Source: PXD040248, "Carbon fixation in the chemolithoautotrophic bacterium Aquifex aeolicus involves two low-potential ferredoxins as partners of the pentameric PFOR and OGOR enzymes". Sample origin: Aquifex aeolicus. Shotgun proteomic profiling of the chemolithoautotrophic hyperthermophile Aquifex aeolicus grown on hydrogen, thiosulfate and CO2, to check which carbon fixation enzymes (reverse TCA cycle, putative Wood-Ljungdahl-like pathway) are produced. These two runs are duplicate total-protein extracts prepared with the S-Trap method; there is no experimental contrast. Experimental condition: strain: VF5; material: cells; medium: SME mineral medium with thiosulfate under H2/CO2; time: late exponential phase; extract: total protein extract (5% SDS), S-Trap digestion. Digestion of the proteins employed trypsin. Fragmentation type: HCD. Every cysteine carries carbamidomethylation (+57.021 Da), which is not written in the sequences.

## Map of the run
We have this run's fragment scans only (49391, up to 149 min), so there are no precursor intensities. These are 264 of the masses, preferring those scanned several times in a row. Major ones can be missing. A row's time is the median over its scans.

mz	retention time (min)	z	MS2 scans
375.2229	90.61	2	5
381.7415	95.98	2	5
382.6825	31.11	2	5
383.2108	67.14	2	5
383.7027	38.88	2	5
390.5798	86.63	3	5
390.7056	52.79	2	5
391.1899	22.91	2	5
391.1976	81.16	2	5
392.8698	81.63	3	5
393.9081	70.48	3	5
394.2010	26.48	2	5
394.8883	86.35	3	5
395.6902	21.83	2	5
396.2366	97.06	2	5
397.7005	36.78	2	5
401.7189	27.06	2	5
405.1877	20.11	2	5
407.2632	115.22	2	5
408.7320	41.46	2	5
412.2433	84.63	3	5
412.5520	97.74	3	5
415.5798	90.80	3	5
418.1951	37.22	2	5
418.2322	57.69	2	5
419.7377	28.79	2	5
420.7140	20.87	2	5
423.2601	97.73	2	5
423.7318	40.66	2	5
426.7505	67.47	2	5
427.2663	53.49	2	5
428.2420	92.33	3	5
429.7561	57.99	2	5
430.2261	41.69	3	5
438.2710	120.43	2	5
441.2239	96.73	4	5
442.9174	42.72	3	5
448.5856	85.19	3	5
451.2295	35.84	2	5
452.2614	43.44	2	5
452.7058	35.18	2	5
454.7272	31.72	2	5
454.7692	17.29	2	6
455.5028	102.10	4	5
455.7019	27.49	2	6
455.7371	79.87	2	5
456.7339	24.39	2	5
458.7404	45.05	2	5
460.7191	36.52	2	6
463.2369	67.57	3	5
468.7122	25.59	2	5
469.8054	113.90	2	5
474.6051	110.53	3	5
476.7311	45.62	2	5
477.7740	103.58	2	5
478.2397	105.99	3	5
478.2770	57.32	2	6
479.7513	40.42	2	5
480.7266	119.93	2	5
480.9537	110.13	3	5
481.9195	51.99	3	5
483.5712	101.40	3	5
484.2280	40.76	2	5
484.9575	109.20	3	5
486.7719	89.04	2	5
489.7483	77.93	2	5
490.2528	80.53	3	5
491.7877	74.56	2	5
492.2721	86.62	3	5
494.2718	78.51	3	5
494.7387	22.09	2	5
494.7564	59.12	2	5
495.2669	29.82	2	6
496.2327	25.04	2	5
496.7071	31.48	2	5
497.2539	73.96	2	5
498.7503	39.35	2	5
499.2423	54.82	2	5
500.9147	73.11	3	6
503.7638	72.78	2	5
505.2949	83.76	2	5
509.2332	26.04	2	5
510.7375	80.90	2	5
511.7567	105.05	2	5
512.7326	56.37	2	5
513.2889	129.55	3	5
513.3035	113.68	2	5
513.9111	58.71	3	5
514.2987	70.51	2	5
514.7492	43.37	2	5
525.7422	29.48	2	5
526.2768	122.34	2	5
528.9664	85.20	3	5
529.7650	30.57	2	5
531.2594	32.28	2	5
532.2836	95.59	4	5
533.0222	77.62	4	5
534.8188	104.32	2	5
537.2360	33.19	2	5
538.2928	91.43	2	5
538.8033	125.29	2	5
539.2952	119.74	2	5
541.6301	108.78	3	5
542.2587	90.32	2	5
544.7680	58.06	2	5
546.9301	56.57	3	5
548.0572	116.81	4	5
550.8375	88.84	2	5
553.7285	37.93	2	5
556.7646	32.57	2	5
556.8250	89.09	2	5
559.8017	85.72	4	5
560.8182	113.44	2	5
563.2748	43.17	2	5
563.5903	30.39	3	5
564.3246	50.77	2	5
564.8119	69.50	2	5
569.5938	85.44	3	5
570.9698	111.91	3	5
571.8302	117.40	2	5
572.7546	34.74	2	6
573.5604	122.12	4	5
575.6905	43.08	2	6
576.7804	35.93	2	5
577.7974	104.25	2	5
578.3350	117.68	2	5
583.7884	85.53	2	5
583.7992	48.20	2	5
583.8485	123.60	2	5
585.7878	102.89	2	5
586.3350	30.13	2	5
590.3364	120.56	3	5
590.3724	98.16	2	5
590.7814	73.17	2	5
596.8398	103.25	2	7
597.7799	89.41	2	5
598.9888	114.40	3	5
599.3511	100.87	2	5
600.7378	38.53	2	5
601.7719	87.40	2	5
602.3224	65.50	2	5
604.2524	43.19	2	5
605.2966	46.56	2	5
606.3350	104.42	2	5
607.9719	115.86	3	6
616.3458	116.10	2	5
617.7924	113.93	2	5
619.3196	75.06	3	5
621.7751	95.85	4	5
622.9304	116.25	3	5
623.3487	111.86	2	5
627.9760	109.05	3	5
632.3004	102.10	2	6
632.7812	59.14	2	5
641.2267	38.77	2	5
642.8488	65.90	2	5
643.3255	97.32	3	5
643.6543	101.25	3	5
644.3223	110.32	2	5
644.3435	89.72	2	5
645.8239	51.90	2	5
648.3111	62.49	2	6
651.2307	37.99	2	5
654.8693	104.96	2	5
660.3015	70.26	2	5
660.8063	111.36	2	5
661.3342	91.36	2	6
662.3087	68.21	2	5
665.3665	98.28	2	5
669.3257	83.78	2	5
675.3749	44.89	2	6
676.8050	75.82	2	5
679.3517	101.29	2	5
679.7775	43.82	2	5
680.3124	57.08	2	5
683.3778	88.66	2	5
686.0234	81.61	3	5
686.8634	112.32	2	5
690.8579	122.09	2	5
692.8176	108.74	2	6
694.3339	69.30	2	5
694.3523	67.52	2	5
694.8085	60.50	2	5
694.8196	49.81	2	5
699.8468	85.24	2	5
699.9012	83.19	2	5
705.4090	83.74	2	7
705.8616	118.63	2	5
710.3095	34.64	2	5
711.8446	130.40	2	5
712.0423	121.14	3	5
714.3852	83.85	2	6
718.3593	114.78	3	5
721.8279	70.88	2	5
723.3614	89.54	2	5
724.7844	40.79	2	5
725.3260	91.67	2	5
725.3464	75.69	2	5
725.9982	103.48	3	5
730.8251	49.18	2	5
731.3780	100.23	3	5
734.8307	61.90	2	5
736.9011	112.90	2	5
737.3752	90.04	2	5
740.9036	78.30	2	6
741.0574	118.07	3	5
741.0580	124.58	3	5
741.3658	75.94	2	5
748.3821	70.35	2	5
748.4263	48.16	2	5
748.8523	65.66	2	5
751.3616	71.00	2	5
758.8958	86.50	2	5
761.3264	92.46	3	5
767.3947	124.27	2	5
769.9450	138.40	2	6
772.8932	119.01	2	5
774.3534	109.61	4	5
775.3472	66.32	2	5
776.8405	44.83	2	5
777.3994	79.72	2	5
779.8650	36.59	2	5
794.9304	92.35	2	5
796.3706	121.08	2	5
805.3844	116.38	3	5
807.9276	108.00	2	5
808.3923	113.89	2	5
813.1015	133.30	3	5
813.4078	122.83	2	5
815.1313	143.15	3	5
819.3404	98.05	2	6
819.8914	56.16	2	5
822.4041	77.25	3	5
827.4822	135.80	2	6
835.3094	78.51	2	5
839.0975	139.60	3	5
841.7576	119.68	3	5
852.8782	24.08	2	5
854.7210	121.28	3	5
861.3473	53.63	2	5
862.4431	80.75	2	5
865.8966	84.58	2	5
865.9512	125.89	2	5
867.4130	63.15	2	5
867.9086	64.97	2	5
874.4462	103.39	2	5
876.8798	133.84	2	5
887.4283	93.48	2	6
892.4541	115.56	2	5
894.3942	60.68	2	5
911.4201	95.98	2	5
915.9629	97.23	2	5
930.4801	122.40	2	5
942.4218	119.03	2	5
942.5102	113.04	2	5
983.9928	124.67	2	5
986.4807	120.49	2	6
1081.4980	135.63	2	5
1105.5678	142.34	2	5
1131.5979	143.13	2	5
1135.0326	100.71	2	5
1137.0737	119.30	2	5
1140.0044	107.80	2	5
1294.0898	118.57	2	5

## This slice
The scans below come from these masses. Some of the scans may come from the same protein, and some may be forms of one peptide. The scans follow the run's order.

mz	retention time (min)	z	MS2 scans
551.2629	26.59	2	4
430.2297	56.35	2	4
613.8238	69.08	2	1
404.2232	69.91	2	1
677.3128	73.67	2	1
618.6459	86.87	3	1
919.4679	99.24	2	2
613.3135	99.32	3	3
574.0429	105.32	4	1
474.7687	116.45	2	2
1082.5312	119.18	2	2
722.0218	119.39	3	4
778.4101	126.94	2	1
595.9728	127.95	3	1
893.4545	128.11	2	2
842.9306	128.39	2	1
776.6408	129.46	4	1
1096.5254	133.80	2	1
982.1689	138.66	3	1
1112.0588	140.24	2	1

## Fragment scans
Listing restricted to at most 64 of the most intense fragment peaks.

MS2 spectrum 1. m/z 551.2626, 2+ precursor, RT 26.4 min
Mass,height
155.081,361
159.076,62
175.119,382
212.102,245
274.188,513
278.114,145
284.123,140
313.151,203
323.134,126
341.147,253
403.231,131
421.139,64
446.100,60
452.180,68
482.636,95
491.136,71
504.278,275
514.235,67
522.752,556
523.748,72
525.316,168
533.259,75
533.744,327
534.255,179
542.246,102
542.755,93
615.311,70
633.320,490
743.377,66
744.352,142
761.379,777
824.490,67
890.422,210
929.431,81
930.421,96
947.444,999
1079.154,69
Fragment ions:
| m/z | ion |
|---|---|
| 175.12 | y1 |
| 274.19 | y2 |
| 403.23 | y3 |
| 504.28 | y4 |
| 633.32 | y5 |
| 761.38 | y6 |
| 890.42 | y7 |
| 947.44 | y8 |
| 522.75 | y9 2+ |
| 155.08 | b2 |
| 212.10 | b3 |
| 341.15 | b4 |
| 615.31 | y5-H2O |
| 744.35 | y6-NH3 |
| 929.43 | y8-H2O |
| 930.42 | y8-NH3 |
| 514.24 | y9-NH3 2+ |
| 323.13 | b4-H2O |
| 452.18 | b5-NH3 |
| 313.15 | a4 |
| 542.76 | precursor-NH3 2+ |
| 284.12 | internal PGE |
Best hit: GPGEQETEVR (confident)

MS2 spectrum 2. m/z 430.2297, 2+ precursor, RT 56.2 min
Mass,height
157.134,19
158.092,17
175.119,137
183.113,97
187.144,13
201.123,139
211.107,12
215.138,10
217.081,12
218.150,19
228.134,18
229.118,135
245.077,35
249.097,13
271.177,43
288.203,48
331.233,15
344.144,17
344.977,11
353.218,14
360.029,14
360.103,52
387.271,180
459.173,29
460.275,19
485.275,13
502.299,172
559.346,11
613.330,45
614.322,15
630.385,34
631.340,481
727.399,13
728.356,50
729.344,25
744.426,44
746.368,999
Fragment ions:
| m/z | ion |
|---|---|
| 175.12 | y1 |
| 288.20 | y2 |
| 387.27 | y3 |
| 502.30 | y4 |
| 631.34 | y5 |
| 746.37 | y6 |
| 229.12 | b2 |
| 158.09 | y1-NH3 |
| 271.18 | y2-NH3 |
| 485.28 | y4-NH3 |
| 613.33 | y5-H2O |
| 728.36 | y6-H2O |
| 729.34 | y6-NH3 |
| 211.11 | b2-H2O |
| 201.12 | a2 |
| 217.08 | internal DE-CO |
| 245.08 | internal DE |
| 344.14 | internal EDV |
| 360.10 | internal DED |
| 459.17 | internal DEDV |
Best hit: IDEDVIR (confident)
Further peaks fit a co-eluting peptide: INAVELAK (2+), giving y2 218.15, b2 228.13, y3 331.23, y4 460.28, y5 559.35, y6 630.39, y7 744.43

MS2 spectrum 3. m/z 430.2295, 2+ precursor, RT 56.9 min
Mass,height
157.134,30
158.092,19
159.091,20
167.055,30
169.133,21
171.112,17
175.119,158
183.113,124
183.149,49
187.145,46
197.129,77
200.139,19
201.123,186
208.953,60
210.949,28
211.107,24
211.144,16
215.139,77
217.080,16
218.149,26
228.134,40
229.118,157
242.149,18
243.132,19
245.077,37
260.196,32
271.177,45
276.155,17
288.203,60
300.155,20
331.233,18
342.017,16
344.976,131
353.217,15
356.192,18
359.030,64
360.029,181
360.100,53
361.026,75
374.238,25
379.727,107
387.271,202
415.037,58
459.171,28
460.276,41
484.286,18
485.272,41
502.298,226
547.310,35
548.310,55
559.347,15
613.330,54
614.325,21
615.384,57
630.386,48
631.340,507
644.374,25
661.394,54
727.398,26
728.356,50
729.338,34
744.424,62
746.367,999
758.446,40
Same precursor as scan 2. Shared peaks include that scan's b2, y1, y2, y3, y4, y5 and y6.
Fragment ions:
| m/z | ion |
|---|---|
| 175.12 | y1 |
| 288.20 | y2 |
| 387.27 | y3 |
| 502.30 | y4 |
| 631.34 | y5 |
| 746.37 | y6 |
| 229.12 | b2 |
| 158.09 | y1-NH3 |
| 271.18 | y2-NH3 |
| 484.29 | y4-H2O |
| 485.27 | y4-NH3 |
| 613.33 | y5-H2O |
| 728.36 | y6-H2O |
| 729.34 | y6-NH3 |
| 211.11 | b2-H2O |
| 201.12 | a2 |
| 217.08 | internal DE-CO |
| 245.08 | internal DE |
| 459.17 | internal DEDV |
Best hit: IDEDVIR (confident)

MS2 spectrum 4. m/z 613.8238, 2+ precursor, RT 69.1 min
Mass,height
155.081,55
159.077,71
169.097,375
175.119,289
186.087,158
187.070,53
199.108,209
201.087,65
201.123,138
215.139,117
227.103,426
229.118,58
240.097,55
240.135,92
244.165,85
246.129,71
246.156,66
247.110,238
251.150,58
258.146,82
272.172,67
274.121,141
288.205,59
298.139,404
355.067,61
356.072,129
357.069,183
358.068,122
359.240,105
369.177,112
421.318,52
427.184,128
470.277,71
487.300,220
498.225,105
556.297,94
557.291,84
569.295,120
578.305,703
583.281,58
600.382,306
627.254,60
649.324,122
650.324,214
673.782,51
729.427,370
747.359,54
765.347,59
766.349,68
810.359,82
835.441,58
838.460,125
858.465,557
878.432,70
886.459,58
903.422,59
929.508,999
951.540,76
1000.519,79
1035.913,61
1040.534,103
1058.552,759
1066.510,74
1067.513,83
Fragment ions:
| m/z | ion |
|---|---|
| 175.12 | y1 |
| 246.16 | y2 |
| 359.24 | y3 |
| 487.30 | y4 |
| 600.38 | y5 |
| 729.43 | y6 |
| 858.47 | y7 |
| 929.51 | y8 |
| 1058.55 | y9 |
| 578.31 | y10 2+ |
| 169.10 | b2 |
| 298.14 | b3 |
| 369.18 | b4 |
| 498.23 | b5 |
| 627.25 | b6 |
| 470.28 | y4-NH3 |
| 1040.53 | y9-H2O |
| 569.30 | y10-H2O 2+ |
| 199.11 | internal PE-CO |
| 201.09 | internal EA |
| 227.10 | internal PE |
| 427.18 | internal PEAE |
Best hit: APEAEEIQIAR (confident)

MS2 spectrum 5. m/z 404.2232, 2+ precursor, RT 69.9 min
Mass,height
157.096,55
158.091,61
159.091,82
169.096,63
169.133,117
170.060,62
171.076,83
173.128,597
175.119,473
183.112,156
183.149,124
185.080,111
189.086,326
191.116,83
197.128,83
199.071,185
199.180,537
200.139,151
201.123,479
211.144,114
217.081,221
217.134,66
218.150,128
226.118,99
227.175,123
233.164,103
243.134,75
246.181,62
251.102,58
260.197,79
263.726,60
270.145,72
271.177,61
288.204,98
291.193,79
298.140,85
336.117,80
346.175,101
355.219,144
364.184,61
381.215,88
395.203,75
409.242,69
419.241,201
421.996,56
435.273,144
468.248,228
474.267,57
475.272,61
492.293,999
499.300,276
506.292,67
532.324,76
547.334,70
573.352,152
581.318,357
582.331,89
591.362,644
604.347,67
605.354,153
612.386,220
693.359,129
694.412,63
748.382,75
Fragment ions:
| m/z | ion |
|---|---|
| 175.12 | y1 |
| 288.20 | y2 |
| 435.27 | y3 |
| 492.29 | y4 |
| 591.36 | y5 |
| 217.08 | b2 |
| 158.09 | y1-NH3 |
| 271.18 | y2-NH3 |
| 475.27 | y4-NH3 |
| 199.07 | b2-H2O |
| 298.14 | b3-H2O |
| 189.09 | a2 |
Best hit: DTVGFIR (confident)

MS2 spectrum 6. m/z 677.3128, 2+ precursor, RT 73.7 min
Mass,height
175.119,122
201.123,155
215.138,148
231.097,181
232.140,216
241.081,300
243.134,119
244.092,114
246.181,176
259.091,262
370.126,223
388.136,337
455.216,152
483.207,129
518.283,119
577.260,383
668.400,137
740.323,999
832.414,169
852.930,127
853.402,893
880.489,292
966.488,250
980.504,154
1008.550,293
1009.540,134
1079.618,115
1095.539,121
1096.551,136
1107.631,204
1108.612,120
Fragment ions:
| m/z | ion |
|---|---|
| 175.12 | y1 |
| 232.14 | y2 |
| 577.26 | y5 |
| 740.32 | y6 |
| 853.40 | y7 |
| 966.49 | y8 |
| 1095.54 | y9 |
| 259.09 | b2 |
| 388.14 | b3 |
| 241.08 | b2-H2O |
| 370.13 | b3-H2O |
| 483.21 | b4-H2O |
| 231.10 | a2 |
| 215.14 | internal EI-CO |
| 243.13 | internal EI |
| 1096.55 | y9 iso1 |
Best hit: EEEIIYTEDGR (confident)

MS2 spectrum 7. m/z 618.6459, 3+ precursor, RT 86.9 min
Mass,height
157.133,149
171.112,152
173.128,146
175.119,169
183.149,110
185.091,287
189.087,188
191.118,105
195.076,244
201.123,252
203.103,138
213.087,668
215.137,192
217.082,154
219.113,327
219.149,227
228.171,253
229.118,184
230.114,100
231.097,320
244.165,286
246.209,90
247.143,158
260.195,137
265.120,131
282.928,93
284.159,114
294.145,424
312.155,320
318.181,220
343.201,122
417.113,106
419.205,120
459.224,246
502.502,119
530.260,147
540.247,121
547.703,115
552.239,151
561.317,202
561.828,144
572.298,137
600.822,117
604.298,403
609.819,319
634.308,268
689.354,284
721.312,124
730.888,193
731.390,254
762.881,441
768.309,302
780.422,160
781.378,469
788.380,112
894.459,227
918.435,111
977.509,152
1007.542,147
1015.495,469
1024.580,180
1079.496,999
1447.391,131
Fragment ions:
| m/z | ion |
|---|---|
| 294.15 | y2 |
| 552.24 | y4 |
| 768.31 | y6 |
| 1079.50 | y9 |
| 540.25 | y9 2+ |
| 604.30 | y10 2+ |
| 689.35 | y12 2+ |
| 762.88 | y13 2+ |
| 231.10 | b2 |
| 1015.50 | y9-CH4SO |
| 572.30 | y10-CH4SO 2+ |
| 730.89 | y13-CH4SO 2+ |
| 213.09 | b2-H2O |
| 312.16 | b3-H2O |
| 459.22 | b4-H2O |
| 530.26 | b5-H2O |
| 203.10 | a2 |
| 318.18 | internal VFA |
| 731.39 | y13-CH4SO 2+ iso1 |
Best hit: ETVFAVKPTLSEEEM[Oxidation]K (confident)

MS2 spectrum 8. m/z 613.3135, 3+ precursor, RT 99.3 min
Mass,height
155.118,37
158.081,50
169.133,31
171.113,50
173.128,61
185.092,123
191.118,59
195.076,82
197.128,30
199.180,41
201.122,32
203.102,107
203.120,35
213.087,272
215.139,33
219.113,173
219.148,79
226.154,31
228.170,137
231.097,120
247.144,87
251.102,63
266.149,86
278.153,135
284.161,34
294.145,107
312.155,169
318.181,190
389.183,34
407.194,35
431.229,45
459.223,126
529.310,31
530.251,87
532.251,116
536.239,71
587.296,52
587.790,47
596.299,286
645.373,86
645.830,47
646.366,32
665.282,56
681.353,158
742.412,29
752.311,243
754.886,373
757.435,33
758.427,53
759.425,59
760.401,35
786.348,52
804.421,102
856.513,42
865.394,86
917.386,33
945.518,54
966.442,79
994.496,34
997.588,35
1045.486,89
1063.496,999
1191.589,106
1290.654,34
Compared with scan 7, this peptide measures about 16.00 Da lighter. The peaks in common include that scan's b2. Shifted by that mass, divided by the ion's charge: scan 7's y2 to 278.15, y4 to 536.24, y6 to 752.31, y9 to 1063.50, y9 2+ to 532.25.
Fragment ions:
| m/z | ion |
|---|---|
| 278.15 | y2 |
| 407.19 | y3 |
| 536.24 | y4 |
| 665.28 | y5 |
| 752.31 | y6 |
| 865.39 | y7 |
| 966.44 | y8 |
| 1063.50 | y9 |
| 532.25 | y9 2+ |
| 1191.59 | y10 |
| 596.30 | y10 2+ |
| 1290.65 | y11 |
| 645.83 | y11 2+ |
| 681.35 | y12 2+ |
| 754.89 | y13 2+ |
| 804.42 | y14 2+ |
| 231.10 | b2 |
| 389.18 | y3-H2O |
| 1045.49 | y9-H2O |
| 587.30 | y10-H2O 2+ |
| 587.79 | y10-NH3 2+ |
| 213.09 | b2-H2O |
| 312.16 | b3-H2O |
| 459.22 | b4-H2O |
| 203.10 | a2 |
| 171.11 | internal AV |
| 173.13 | internal TV-CO |
| 191.12 | internal FA-CO |
| 197.13 | internal TL-H2O |
| 201.12 | internal TV |
| 215.14 | internal TL |
| 219.11 | internal FA |
| 219.15 | internal VF-CO |
| 226.15 | internal KP |
| 228.17 | internal VK |
| 247.14 | internal VF |
| 318.18 | internal VFA |
Best hit: ETVFAVKPTLSEEEMK (confident)

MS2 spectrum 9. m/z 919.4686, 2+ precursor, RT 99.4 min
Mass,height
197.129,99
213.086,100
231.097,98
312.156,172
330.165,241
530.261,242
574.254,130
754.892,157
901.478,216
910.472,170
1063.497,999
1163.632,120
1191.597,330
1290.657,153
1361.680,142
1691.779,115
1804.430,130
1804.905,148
The same neutral mass as scan 8, at another charge and at about the same time. Recurring here: scan 8's b2, y9, y10, y11 and y13 2+.
Fragment ions:
| m/z | ion |
|---|---|
| 1063.50 | y9 |
| 1191.60 | y10 |
| 1290.66 | y11 |
| 754.89 | y13 2+ |
| 231.10 | b2 |
| 330.17 | b3 |
| 213.09 | b2-H2O |
| 312.16 | b3-H2O |
| 530.26 | b5-H2O |
Best hit: ETVFAVKPTLSEEEMK (probable)

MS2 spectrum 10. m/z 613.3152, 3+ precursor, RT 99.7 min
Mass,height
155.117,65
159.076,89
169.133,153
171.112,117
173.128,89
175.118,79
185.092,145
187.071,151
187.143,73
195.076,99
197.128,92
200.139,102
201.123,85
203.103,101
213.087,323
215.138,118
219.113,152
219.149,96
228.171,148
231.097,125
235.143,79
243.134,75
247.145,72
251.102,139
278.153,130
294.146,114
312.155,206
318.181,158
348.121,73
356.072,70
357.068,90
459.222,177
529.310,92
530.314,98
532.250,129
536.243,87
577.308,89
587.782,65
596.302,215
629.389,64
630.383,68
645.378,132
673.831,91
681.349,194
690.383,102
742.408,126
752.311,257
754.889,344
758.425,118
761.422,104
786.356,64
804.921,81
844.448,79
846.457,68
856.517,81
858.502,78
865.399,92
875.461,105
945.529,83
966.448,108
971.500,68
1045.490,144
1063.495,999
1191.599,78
The same neutral mass as scan 9, at another charge and at about the same time. Recurring here: scan 9's b2, y9, y10 and y13 2+.
Fragment ions:
| m/z | ion |
|---|---|
| 278.15 | y2 |
| 536.24 | y4 |
| 752.31 | y6 |
| 865.40 | y7 |
| 966.45 | y8 |
| 1063.50 | y9 |
| 532.25 | y9 2+ |
| 1191.60 | y10 |
| 596.30 | y10 2+ |
| 681.35 | y12 2+ |
| 754.89 | y13 2+ |
| 231.10 | b2 |
| 1045.49 | y9-H2O |
| 587.78 | y10-NH3 2+ |
| 213.09 | b2-H2O |
| 312.16 | b3-H2O |
| 459.22 | b4-H2O |
| 203.10 | a2 |
| 171.11 | internal AV |
| 173.13 | internal TV-CO |
| 187.14 | internal TL-CO |
| 197.13 | internal TL-H2O |
| 201.12 | internal TV |
| 215.14 | internal TL |
| 219.11 | internal FA |
| 219.15 | internal VF-CO |
| 228.17 | internal VK |
| 247.15 | internal VF |
| 318.18 | internal VFA |
Best hit: ETVFAVKPTLSEEEMK (confident)

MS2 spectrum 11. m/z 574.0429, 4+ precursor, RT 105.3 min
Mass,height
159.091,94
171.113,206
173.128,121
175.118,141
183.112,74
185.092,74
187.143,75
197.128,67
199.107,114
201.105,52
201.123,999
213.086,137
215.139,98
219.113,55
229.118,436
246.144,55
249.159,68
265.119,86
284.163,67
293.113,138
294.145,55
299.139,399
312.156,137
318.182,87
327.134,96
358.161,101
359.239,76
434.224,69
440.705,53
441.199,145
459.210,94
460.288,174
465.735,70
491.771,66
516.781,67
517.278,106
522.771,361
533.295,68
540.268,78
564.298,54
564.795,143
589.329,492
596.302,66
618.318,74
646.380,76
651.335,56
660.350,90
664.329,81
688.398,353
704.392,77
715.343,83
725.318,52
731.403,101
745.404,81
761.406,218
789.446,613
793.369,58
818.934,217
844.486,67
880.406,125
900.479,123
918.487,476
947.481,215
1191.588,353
Fragment ions:
| m/z | ion |
|---|---|
| 664.33 | y5 |
| 793.37 | y6 |
| 880.41 | y7 |
| 440.71 | y7 2+ |
| 294.15 | y7 3+ |
| 1191.59 | y10 |
| 596.30 | y10 2+ |
| 660.35 | y11 2+ |
| 745.40 | y13 2+ |
| 818.93 | y14 2+ |
| 327.13 | b2 |
| 517.28 | y4-H2O |
| 651.34 | y11-H2O 2+ |
| 299.14 | a2 |
Best hit: YYETVFAVKPTLSEEEMKK at M+1 (probable)

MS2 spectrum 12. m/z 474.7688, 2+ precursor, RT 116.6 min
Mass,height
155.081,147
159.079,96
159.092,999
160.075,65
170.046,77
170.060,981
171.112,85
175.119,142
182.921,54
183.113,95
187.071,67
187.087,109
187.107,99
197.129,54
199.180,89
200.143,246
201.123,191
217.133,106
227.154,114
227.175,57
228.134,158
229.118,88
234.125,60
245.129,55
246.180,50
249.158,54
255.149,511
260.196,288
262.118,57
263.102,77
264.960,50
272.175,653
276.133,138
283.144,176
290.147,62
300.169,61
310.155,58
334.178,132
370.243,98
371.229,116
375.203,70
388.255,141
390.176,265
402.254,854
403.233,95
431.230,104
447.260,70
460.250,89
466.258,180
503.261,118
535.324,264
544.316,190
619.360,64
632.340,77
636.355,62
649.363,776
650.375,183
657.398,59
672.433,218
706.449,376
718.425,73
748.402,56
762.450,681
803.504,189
Fragment ions:
| m/z | ion |
|---|---|
| 260.20 | y2 |
| 388.26 | y3 |
| 535.32 | y4 |
| 649.36 | y5 |
| 762.45 | y6 |
| 300.17 | b2 |
| 370.24 | y3-H2O |
| 371.23 | y3-NH3 |
| 632.34 | y5-NH3 |
| 272.18 | a2 |
| 466.26 | precursor-NH3 2+ |
| 375.20 | internal LNF |
| 390.18 | internal NFQ |
| 503.26 | internal LNFQ |
| 159.09 | imm(W) |
Best hit: WLNFQIK (confident)

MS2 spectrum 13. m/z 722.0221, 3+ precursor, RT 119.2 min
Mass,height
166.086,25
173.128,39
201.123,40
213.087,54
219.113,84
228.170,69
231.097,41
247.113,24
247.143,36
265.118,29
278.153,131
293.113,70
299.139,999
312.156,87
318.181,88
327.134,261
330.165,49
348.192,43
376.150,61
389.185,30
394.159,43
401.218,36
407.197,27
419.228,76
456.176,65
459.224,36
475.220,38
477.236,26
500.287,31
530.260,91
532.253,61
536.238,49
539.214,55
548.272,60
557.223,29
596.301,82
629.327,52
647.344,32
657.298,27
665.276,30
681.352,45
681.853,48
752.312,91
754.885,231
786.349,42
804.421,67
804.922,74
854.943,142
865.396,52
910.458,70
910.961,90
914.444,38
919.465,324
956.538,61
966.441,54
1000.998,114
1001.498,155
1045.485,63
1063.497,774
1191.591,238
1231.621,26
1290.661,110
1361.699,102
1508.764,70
Against scan 10, the neutral mass is about 326.12 Da heavier. Shared peaks include that scan's y7, y8, y9, y9 2+, y10, y10 2+, y12 2+ and y13 2+. Shifted by that mass: that scan's b2 to 557.22 (b4 here).
Fragment ions:
| m/z | ion |
|---|---|
| 278.15 | y2 |
| 407.20 | y3 |
| 536.24 | y4 |
| 665.28 | y5 |
| 752.31 | y6 |
| 865.40 | y7 |
| 966.44 | y8 |
| 1063.50 | y9 |
| 532.25 | y9 2+ |
| 1191.59 | y10 |
| 596.30 | y10 2+ |
| 1290.66 | y11 |
| 1361.70 | y12 |
| 681.35 | y12 2+ |
| 1508.76 | y13 |
| 754.89 | y13 2+ |
| 804.42 | y14 2+ |
| 854.94 | y15 2+ |
| 919.47 | y16 2+ |
| 1001.00 | y17 2+ |
| 327.13 | b2 |
| 456.18 | b3 |
| 557.22 | b4 |
| 389.19 | y3-H2O |
| 1045.49 | y9-H2O |
| 910.46 | y16-H2O 2+ |
| 539.21 | b4-H2O |
| 299.14 | a2 |
| 173.13 | internal TV-CO |
| 201.12 | internal TV |
| 213.09 | internal ET-H2O |
| 219.11 | internal FA |
| 228.17 | internal VK |
| 231.10 | internal ET |
| 247.14 | internal VF |
| 265.12 | internal YE-CO |
| 293.11 | internal YE |
| 312.16 | internal ETV-H2O |
| 318.18 | internal VFA |
| 330.17 | internal ETV |
| 348.19 | internal TVF |
| 376.15 | internal YET-H2O |
| 394.16 | internal YET |
| 419.23 | internal TVFA |
| 477.24 | internal ETVF |
| 681.85 | y12 2+ iso1 |
| 804.92 | y14 2+ iso1 |
| 910.96 | y16-H2O 2+ iso1 |
| 1001.50 | y17 2+ iso1 |
Best hit: YYETVFAVKPTLSEEEMK (confident)

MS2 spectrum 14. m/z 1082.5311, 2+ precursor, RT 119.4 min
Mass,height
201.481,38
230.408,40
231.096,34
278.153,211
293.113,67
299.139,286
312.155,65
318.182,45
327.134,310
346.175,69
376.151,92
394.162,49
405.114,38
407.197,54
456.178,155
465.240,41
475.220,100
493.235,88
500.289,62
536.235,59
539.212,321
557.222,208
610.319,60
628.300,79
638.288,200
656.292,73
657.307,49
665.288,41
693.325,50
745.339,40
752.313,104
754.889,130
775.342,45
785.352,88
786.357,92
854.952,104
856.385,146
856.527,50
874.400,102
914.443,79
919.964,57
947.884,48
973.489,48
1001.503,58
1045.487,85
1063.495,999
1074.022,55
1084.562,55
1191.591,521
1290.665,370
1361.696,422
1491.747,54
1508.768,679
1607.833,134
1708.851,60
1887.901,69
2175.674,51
The same neutral mass as scan 13, at another charge and at about the same time. The peaks in common include that scan's y6, y9, y10, y11, y12, y13, y13 2+ and y15 2+.
Fragment ions:
| m/z | ion |
|---|---|
| 278.15 | y2 |
| 407.20 | y3 |
| 536.24 | y4 |
| 665.29 | y5 |
| 752.31 | y6 |
| 1063.50 | y9 |
| 1191.59 | y10 |
| 1290.67 | y11 |
| 1361.70 | y12 |
| 1508.77 | y13 |
| 754.89 | y13 2+ |
| 1607.83 | y14 |
| 854.95 | y15 2+ |
| 327.13 | b2 |
| 456.18 | b3 |
| 557.22 | b4 |
| 656.29 | b5 |
| 874.40 | b7 |
| 1045.49 | y9-H2O |
| 1491.75 | y13-NH3 |
| 539.21 | b4-H2O |
| 638.29 | b5-H2O |
| 785.35 | b6-H2O |
| 856.39 | b7-H2O |
| 299.14 | a2 |
| 628.30 | a5 |
| 1074.02 | precursor-NH3 2+ |
| 231.10 | internal ET |
| 293.11 | internal YE |
| 318.18 | internal VFA |
| 376.15 | internal YET-H2O |
| 394.16 | internal YET |
| 657.31 | internal PTLSEE |
Best hit: YYETVFAVKPTLSEEEMK (confident)

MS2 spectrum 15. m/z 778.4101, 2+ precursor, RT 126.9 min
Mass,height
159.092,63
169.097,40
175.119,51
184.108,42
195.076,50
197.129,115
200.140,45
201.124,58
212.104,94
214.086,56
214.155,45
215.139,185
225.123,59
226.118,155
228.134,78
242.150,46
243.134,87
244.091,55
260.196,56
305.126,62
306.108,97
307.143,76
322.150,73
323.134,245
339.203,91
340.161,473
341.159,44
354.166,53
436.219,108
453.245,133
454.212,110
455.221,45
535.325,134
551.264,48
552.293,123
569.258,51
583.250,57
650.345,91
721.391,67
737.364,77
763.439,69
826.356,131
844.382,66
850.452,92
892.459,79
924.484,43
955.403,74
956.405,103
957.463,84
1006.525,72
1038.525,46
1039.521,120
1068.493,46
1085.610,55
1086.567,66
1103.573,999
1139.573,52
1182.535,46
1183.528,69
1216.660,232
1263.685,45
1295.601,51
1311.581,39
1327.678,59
Fragment ions:
| m/z | ion |
|---|---|
| 260.20 | y2 |
| 535.33 | y4 |
| 650.35 | y5 |
| 763.44 | y6 |
| 1006.53 | y8 |
| 1103.57 | y9 |
| 552.29 | y9 2+ |
| 1216.66 | y10 |
| 721.39 | y12 2+ |
| 212.10 | b2 |
| 340.16 | b3 |
| 453.25 | b4 |
| 1086.57 | y9-NH3 |
| 1327.68 | y11-NH3 |
| 195.08 | b2-NH3 |
| 322.15 | b3-H2O |
| 323.13 | b3-NH3 |
| 436.22 | b4-NH3 |
| 184.11 | a2 |
| 214.16 | internal QL-CO |
| 215.14 | internal EL-CO |
| 225.12 | internal EL-H2O |
| 226.12 | internal PQ |
| 242.15 | internal QL |
| 243.13 | internal EL |
| 244.09 | internal NE |
| 339.20 | internal PQL |
| 569.26 | internal PNELD |
Best hit: NPQLPNELDFQLK (confident)

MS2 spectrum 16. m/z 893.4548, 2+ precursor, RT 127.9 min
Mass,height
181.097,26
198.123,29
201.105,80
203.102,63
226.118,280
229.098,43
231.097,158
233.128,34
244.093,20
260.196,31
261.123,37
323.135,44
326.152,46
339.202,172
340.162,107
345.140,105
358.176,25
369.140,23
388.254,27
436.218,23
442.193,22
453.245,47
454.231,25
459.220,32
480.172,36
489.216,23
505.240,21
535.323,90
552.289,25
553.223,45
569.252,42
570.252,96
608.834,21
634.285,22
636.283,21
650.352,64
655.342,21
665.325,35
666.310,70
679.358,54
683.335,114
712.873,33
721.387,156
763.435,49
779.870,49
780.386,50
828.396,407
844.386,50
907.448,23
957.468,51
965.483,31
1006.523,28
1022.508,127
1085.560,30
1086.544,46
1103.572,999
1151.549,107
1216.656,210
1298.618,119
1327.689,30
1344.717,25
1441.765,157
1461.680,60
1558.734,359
Compared with scan 15, this peptide measures about 230.09 Da heavier. Shared peaks include that scan's y4, y5, y6, y8, y9, y9 2+, y10 and y12 2+. Moved by the same mass: that scan's b2 to 442.19 (b4 here), b3 to 570.25 (b5 here), b4 to 683.34 (b6 here).
Fragment ions:
| m/z | ion |
|---|---|
| 260.20 | y2 |
| 388.25 | y3 |
| 535.32 | y4 |
| 650.35 | y5 |
| 763.44 | y6 |
| 1006.52 | y8 |
| 1103.57 | y9 |
| 552.29 | y9 2+ |
| 1216.66 | y10 |
| 608.83 | y10 2+ |
| 1344.72 | y11 |
| 1441.77 | y12 |
| 721.39 | y12 2+ |
| 231.10 | b2 |
| 345.14 | b3 |
| 442.19 | b4 |
| 570.25 | b5 |
| 683.34 | b6 |
| 780.39 | b7 |
| 1085.56 | y9-H2O |
| 1086.54 | y9-NH3 |
| 1327.69 | y11-NH3 |
| 712.87 | y12-NH3 2+ |
| 553.22 | b5-NH3 |
| 665.33 | b6-H2O |
| 666.31 | b6-NH3 |
| 203.10 | a2 |
| 655.34 | a6 |
| 198.12 | internal PQ-CO |
| 226.12 | internal PQ |
| 244.09 | internal EN |
| 339.20 | internal PQL |
| 340.16 | internal NPQ |
| 453.25 | internal NPQL |
| 454.23 | internal LPNE |
| 569.25 | internal PNELD |
Best hit: TENPQLPNELDFQLK (confident)
Further peaks fit a co-eluting peptide: MPPYFEGGQTPLYMR (2+), giving b2 229.10, b3 326.15, b4 489.22, b5 636.28, y5 679.36, y8 965.48, y9 1022.51, y10 1151.55, y11 1298.62, y12 1461.68, y13 1558.73

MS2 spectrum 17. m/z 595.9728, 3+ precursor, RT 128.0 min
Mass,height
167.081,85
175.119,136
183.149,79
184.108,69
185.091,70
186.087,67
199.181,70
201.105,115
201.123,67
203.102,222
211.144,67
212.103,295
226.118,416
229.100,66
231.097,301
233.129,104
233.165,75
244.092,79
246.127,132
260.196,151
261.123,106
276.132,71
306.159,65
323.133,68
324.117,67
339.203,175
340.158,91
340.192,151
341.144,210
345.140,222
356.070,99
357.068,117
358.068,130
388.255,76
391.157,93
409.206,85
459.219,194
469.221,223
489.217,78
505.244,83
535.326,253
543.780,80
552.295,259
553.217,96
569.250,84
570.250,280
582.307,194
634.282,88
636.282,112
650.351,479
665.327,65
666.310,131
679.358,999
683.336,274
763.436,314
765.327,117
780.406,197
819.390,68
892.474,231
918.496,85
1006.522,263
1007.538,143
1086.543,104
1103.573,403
The same neutral mass as scan 16, in a different charge state and at about the same time. Recurring here: that scan's y2, y3, y4, y5, y6, y8, y9 and y9 2+.
Fragment ions:
| m/z | ion |
|---|---|
| 260.20 | y2 |
| 388.26 | y3 |
| 535.33 | y4 |
| 650.35 | y5 |
| 763.44 | y6 |
| 892.47 | y7 |
| 1006.52 | y8 |
| 1103.57 | y9 |
| 552.30 | y9 2+ |
| 231.10 | b2 |
| 345.14 | b3 |
| 570.25 | b5 |
| 683.34 | b6 |
| 1086.54 | y9-NH3 |
| 543.78 | y9-NH3 2+ |
| 665.33 | b6-H2O |
| 666.31 | b6-NH3 |
| 203.10 | a2 |
| 183.15 | internal LP-CO |
| 184.11 | internal NP-CO |
| 211.14 | internal LP |
| 212.10 | internal NP |
| 226.12 | internal PQ |
| 244.09 | internal EN |
| 276.13 | internal FQ |
| 323.13 | internal ENP-H2O |
| 339.20 | internal PQL |
| 341.14 | internal ENP |
Best hit: TENPQLPNELDFQLK (confident)
Further peaks fit a co-eluting peptide: MPPYFEGGQTPLYMR (3+), giving y1 175.12, b2 229.10, y2 306.16, y3 469.22, b4 489.22, y4 582.31, b5 636.28, y5 679.36, b6 765.33, y6 780.41

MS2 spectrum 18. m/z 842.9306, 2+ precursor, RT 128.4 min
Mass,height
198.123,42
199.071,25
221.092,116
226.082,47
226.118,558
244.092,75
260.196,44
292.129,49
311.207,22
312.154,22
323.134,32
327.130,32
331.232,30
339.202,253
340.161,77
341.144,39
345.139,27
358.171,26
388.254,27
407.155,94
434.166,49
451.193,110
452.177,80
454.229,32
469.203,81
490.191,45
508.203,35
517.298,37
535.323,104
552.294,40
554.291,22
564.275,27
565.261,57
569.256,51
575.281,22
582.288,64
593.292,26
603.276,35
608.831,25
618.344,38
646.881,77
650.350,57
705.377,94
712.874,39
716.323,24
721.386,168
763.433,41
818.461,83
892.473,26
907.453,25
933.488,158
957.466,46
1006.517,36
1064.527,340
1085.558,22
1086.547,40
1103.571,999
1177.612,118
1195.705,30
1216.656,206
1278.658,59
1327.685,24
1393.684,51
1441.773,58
Relative to scan 16, this peptide measures about 101.05 Da lighter. Recurring here: that scan's y6, y8, y9, y9 2+, y10, y10 2+, y12 and y12 2+. Shifted by that mass: scan 16's b3 to 244.09 (b2 here), b4 to 341.14 (b3 here), b5 to 469.20 (b4 here), b6 to 582.29 (b5 here).
Fragment ions:
| m/z | ion |
|---|---|
| 260.20 | y2 |
| 388.25 | y3 |
| 535.32 | y4 |
| 650.35 | y5 |
| 763.43 | y6 |
| 892.47 | y7 |
| 1006.52 | y8 |
| 1103.57 | y9 |
| 552.29 | y9 2+ |
| 1216.66 | y10 |
| 608.83 | y10 2+ |
| 1441.77 | y12 |
| 721.39 | y12 2+ |
| 244.09 | b2 |
| 341.14 | b3 |
| 469.20 | b4 |
| 582.29 | b5 |
| 1085.56 | y9-H2O |
| 1086.55 | y9-NH3 |
| 1327.69 | y11-NH3 |
| 712.87 | y12-NH3 2+ |
| 226.08 | b2-H2O |
| 323.13 | b3-H2O |
| 451.19 | b4-H2O |
| 452.18 | b4-NH3 |
| 564.28 | b5-H2O |
| 565.26 | b5-NH3 |
| 554.29 | a5 |
| 198.12 | internal PQ-CO |
| 226.12 | internal PQ |
| 339.20 | internal PQL |
| 340.16 | internal NPQ |
| 454.23 | internal LPNE |
| 569.26 | internal PNELD |
| 716.32 | internal PNELDF |
Best hit: ENPQLPNELDFQLK (confident)

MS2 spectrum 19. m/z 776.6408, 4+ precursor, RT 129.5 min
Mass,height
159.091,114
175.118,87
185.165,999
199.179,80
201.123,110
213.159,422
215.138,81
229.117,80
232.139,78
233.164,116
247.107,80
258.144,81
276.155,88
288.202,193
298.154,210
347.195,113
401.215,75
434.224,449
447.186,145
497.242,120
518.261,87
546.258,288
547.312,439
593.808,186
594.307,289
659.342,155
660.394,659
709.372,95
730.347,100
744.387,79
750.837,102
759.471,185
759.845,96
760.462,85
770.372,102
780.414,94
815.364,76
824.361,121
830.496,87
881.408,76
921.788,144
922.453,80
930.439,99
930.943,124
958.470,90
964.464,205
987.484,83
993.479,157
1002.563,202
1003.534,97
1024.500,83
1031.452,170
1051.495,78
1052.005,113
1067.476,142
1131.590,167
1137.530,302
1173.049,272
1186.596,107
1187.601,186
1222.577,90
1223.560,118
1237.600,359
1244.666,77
Fragment ions:
| m/z | ion |
|---|---|
| 276.16 | y2 |
| 347.20 | y3 |
| 434.22 | y4 |
| 547.31 | y5 |
| 660.39 | y6 |
| 759.47 | y7 |
| 830.50 | y8 |
| 1002.56 | y10 |
| 1131.59 | y11 |
| 1244.67 | y12 |
| 780.41 | y15 2+ |
| 964.46 | y26 3+ |
| 213.16 | b2 |
| 815.36 | b7 |
| 930.44 | b16 2+ |
| 1051.50 | b18 2+ |
| 1137.53 | b20 2+ |
| 1173.05 | b21 2+ |
| 1222.58 | b22 2+ |
| 258.14 | y2-H2O |
| 185.17 | a2 |
| 201.12 | internal IS |
| 229.12 | internal VE |
| 930.94 | b16 2+ iso1 |
| 1052.01 | b18 2+ iso1 |
Best hit: LVETENEMNHLPHPAFIEGDAVLISAEK (probable)

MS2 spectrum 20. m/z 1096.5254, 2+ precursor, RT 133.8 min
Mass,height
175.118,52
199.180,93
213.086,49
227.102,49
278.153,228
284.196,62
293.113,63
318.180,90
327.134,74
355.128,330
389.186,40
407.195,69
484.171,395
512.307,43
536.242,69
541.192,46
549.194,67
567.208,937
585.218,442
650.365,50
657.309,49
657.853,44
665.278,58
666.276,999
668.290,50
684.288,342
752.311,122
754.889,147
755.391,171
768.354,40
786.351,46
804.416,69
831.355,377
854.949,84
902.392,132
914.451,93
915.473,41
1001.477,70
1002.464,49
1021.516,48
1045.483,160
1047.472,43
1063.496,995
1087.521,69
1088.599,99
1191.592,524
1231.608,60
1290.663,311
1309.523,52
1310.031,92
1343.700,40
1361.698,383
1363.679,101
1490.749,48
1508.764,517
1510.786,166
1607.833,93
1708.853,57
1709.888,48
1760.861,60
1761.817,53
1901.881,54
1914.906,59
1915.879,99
Relative to scan 14, this peptide measures about 27.99 Da heavier. Recurring here: scan 14's y9, y10, y11, y12, y13, y13 2+, y14 and y15 2+. Shifted by that mass: scan 14's b2 to 355.13, b3 to 484.17, b4 to 585.22, b5 to 684.29, b7 to 902.39.
Fragment ions:
| m/z | ion |
|---|---|
| 278.15 | y2 |
| 407.20 | y3 |
| 536.24 | y4 |
| 665.28 | y5 |
| 752.31 | y6 |
| 1063.50 | y9 |
| 1191.59 | y10 |
| 1290.66 | y11 |
| 1361.70 | y12 |
| 1508.76 | y13 |
| 754.89 | y13 2+ |
| 1607.83 | y14 |
| 804.42 | y14 2+ |
| 854.95 | y15 2+ |
| 355.13 | b2 |
| 484.17 | b3 |
| 585.22 | b4 |
| 684.29 | b5 |
| 831.36 | b6 |
| 902.39 | b7 |
| 1914.91 | b16 |
| 389.19 | y3-H2O |
| 1045.48 | y9-H2O |
| 1490.75 | y13-H2O |
| 567.21 | b4-H2O |
| 666.28 | b5-H2O |
| 755.39 | b13-H2O 2+ |
| 327.13 | a2 |
| 1087.52 | precursor-H2O 2+ |
| 293.11 | internal YE |
| 318.18 | internal VFA |
| 657.31 | internal PTLSEE |
Best hit: [Formyl]-YYETVFAVKPTLSEEEMK (probable)

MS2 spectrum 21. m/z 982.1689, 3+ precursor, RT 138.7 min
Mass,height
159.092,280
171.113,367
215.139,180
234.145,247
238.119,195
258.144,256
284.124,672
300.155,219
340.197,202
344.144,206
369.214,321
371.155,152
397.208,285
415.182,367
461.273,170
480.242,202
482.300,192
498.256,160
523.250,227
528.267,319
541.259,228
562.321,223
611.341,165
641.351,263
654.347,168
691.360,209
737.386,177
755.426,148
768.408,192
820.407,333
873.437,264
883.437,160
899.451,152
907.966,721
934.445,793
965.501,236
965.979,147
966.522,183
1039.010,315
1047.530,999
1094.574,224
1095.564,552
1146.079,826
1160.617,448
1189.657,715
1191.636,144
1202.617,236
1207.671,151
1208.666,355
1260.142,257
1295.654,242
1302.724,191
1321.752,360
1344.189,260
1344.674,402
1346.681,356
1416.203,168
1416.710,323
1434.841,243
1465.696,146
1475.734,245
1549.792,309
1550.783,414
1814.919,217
Fragment ions:
| m/z | ion |
|---|---|
| 234.15 | y2 |
| 461.27 | y4 |
| 562.32 | y5 |
| 691.36 | y6 |
| 820.41 | y7 |
| 934.45 | y8 |
| 1047.53 | y9 |
| 1160.62 | y10 |
| 1346.68 | y11 |
| 1475.73 | y12 |
| 1814.92 | y15 |
| 907.97 | y15 2+ |
| 1039.01 | y17 2+ |
| 1095.56 | y18 2+ |
| 1146.08 | y19 2+ |
| 1202.62 | y20 2+ |
| 1260.14 | y21 2+ |
| 1295.65 | y22 2+ |
| 1344.19 | y23 2+ |
| 1416.20 | y25 2+ |
| 171.11 | b2 |
| 258.14 | b3 |
| 541.26 | b6 |
| 654.35 | b7 |
| 899.45 | y15-NH3 2+ |
| 523.25 | b6-H2O |
| 737.39 | b8-H2O |
| 215.14 | internal IT |
| 284.12 | internal PAD |
| 300.16 | internal ADI |
| 340.20 | internal PNK |
| 371.16 | internal SPAD |
| 397.21 | internal PADI |
| 498.26 | internal PADIT |
| 611.34 | internal PADITI |
| 768.41 | internal PNKEWI |
| 159.09 | imm(W) |
| 1416.71 | y25 2+ iso1 |
Best hit: LGSPADITIFDPNKEWILNEETNLSK (confident)

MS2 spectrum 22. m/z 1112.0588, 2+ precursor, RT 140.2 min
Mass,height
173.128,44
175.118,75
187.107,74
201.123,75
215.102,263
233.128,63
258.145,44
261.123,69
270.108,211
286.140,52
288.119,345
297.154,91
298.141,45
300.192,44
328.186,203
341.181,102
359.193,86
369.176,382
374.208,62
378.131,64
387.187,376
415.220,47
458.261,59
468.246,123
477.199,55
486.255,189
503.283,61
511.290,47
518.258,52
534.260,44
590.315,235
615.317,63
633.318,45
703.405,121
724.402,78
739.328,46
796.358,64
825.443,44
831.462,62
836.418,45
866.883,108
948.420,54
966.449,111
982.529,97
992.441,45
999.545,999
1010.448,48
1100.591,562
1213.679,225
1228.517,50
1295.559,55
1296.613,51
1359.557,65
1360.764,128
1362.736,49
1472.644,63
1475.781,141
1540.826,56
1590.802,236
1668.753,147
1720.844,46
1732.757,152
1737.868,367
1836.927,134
Fragment ions:
| m/z | ion |
|---|---|
| 503.28 | y4 |
| 590.32 | y5 |
| 703.41 | y6 |
| 831.46 | y7 |
| 999.55 | y9 |
| 1100.59 | y10 |
| 1213.68 | y11 |
| 1475.78 | y13 |
| 1590.80 | y14 |
| 1737.87 | y15 |
| 1836.93 | y16 |
| 288.12 | b3 |
| 387.19 | b4 |
| 486.26 | b5 |
| 633.32 | b6 |
| 1010.45 | b9 |
| 1720.84 | b16 |
| 258.15 | y2-H2O |
| 982.53 | y9-NH3 |
| 270.11 | b3-H2O |
| 369.18 | b4-H2O |
| 468.25 | b5-H2O |
| 615.32 | b6-H2O |
| 992.44 | b9-H2O |
| 359.19 | a4 |
| 458.26 | a5 |
| 173.13 | internal TV-CO |
| 201.12 | internal TV |
| 297.15 | internal PAQ |
| 300.19 | internal TVV |
| 378.13 | internal FDD |
| 415.22 | internal DTVV |
| 477.20 | internal VFDD |
Best hit: ADTVVFDDFLTPAQISNLEK (confident)

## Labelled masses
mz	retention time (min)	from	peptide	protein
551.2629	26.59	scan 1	GPGEQETEVR	hflX
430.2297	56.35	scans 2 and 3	IDEDVIR	rpsF
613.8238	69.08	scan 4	APEAEEIQIAR	pyrC
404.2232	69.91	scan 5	DTVGFIR	hflX
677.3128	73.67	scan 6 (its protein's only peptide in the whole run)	EEEIIYTEDGR	uvrC (rests on one peptide)
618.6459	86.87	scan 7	ETVFAVKPTLSEEEM[Oxidation]K	rpsF
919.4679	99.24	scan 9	ETVFAVKPTLSEEEMK	rpsF
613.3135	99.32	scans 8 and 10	ETVFAVKPTLSEEEMK	rpsF
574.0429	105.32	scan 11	YYETVFAVKPTLSEEEMKK at M+1	rpsF
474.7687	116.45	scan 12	WLNFQIK	rpsF
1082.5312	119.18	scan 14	YYETVFAVKPTLSEEEMK	rpsF
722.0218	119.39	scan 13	YYETVFAVKPTLSEEEMK	rpsF
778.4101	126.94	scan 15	NPQLPNELDFQLK	rpsF
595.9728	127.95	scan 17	TENPQLPNELDFQLK	rpsF
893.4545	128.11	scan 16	TENPQLPNELDFQLK	rpsF
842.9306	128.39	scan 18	ENPQLPNELDFQLK	rpsF
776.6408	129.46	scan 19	LVETENEMNHLPHPAFIEGDAVLISAEK	hflX
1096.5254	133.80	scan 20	[Formyl]-YYETVFAVKPTLSEEEMK	rpsF
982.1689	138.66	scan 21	LGSPADITIFDPNKEWILNEETNLSK	pyrC
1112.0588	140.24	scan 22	ADTVVFDDFLTPAQISNLEK	hflX

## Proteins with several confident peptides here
- Scans 1, 5, 19 and 22: 4 peptides of GTPase HflX (hflX, O67743). These scans cover residues 70-89, 149-158, 250-256 and 321-348 of its 370 residues.
- Scans 2, 3, 7, 8, 9, 10, 11, 12, 13, 14, 15, 16, 17, 18 and 20: 8 peptides of Small ribosomal subunit protein bS6 (rpsF, O66474). These scans cover residues 9-27 and 73-101 of its 110 residues.
- Scans 4 and 21: 2 peptides of Dihydroorotase (pyrC, O66990). These scans cover residues 206-216 and 369-394 of its 422 residues.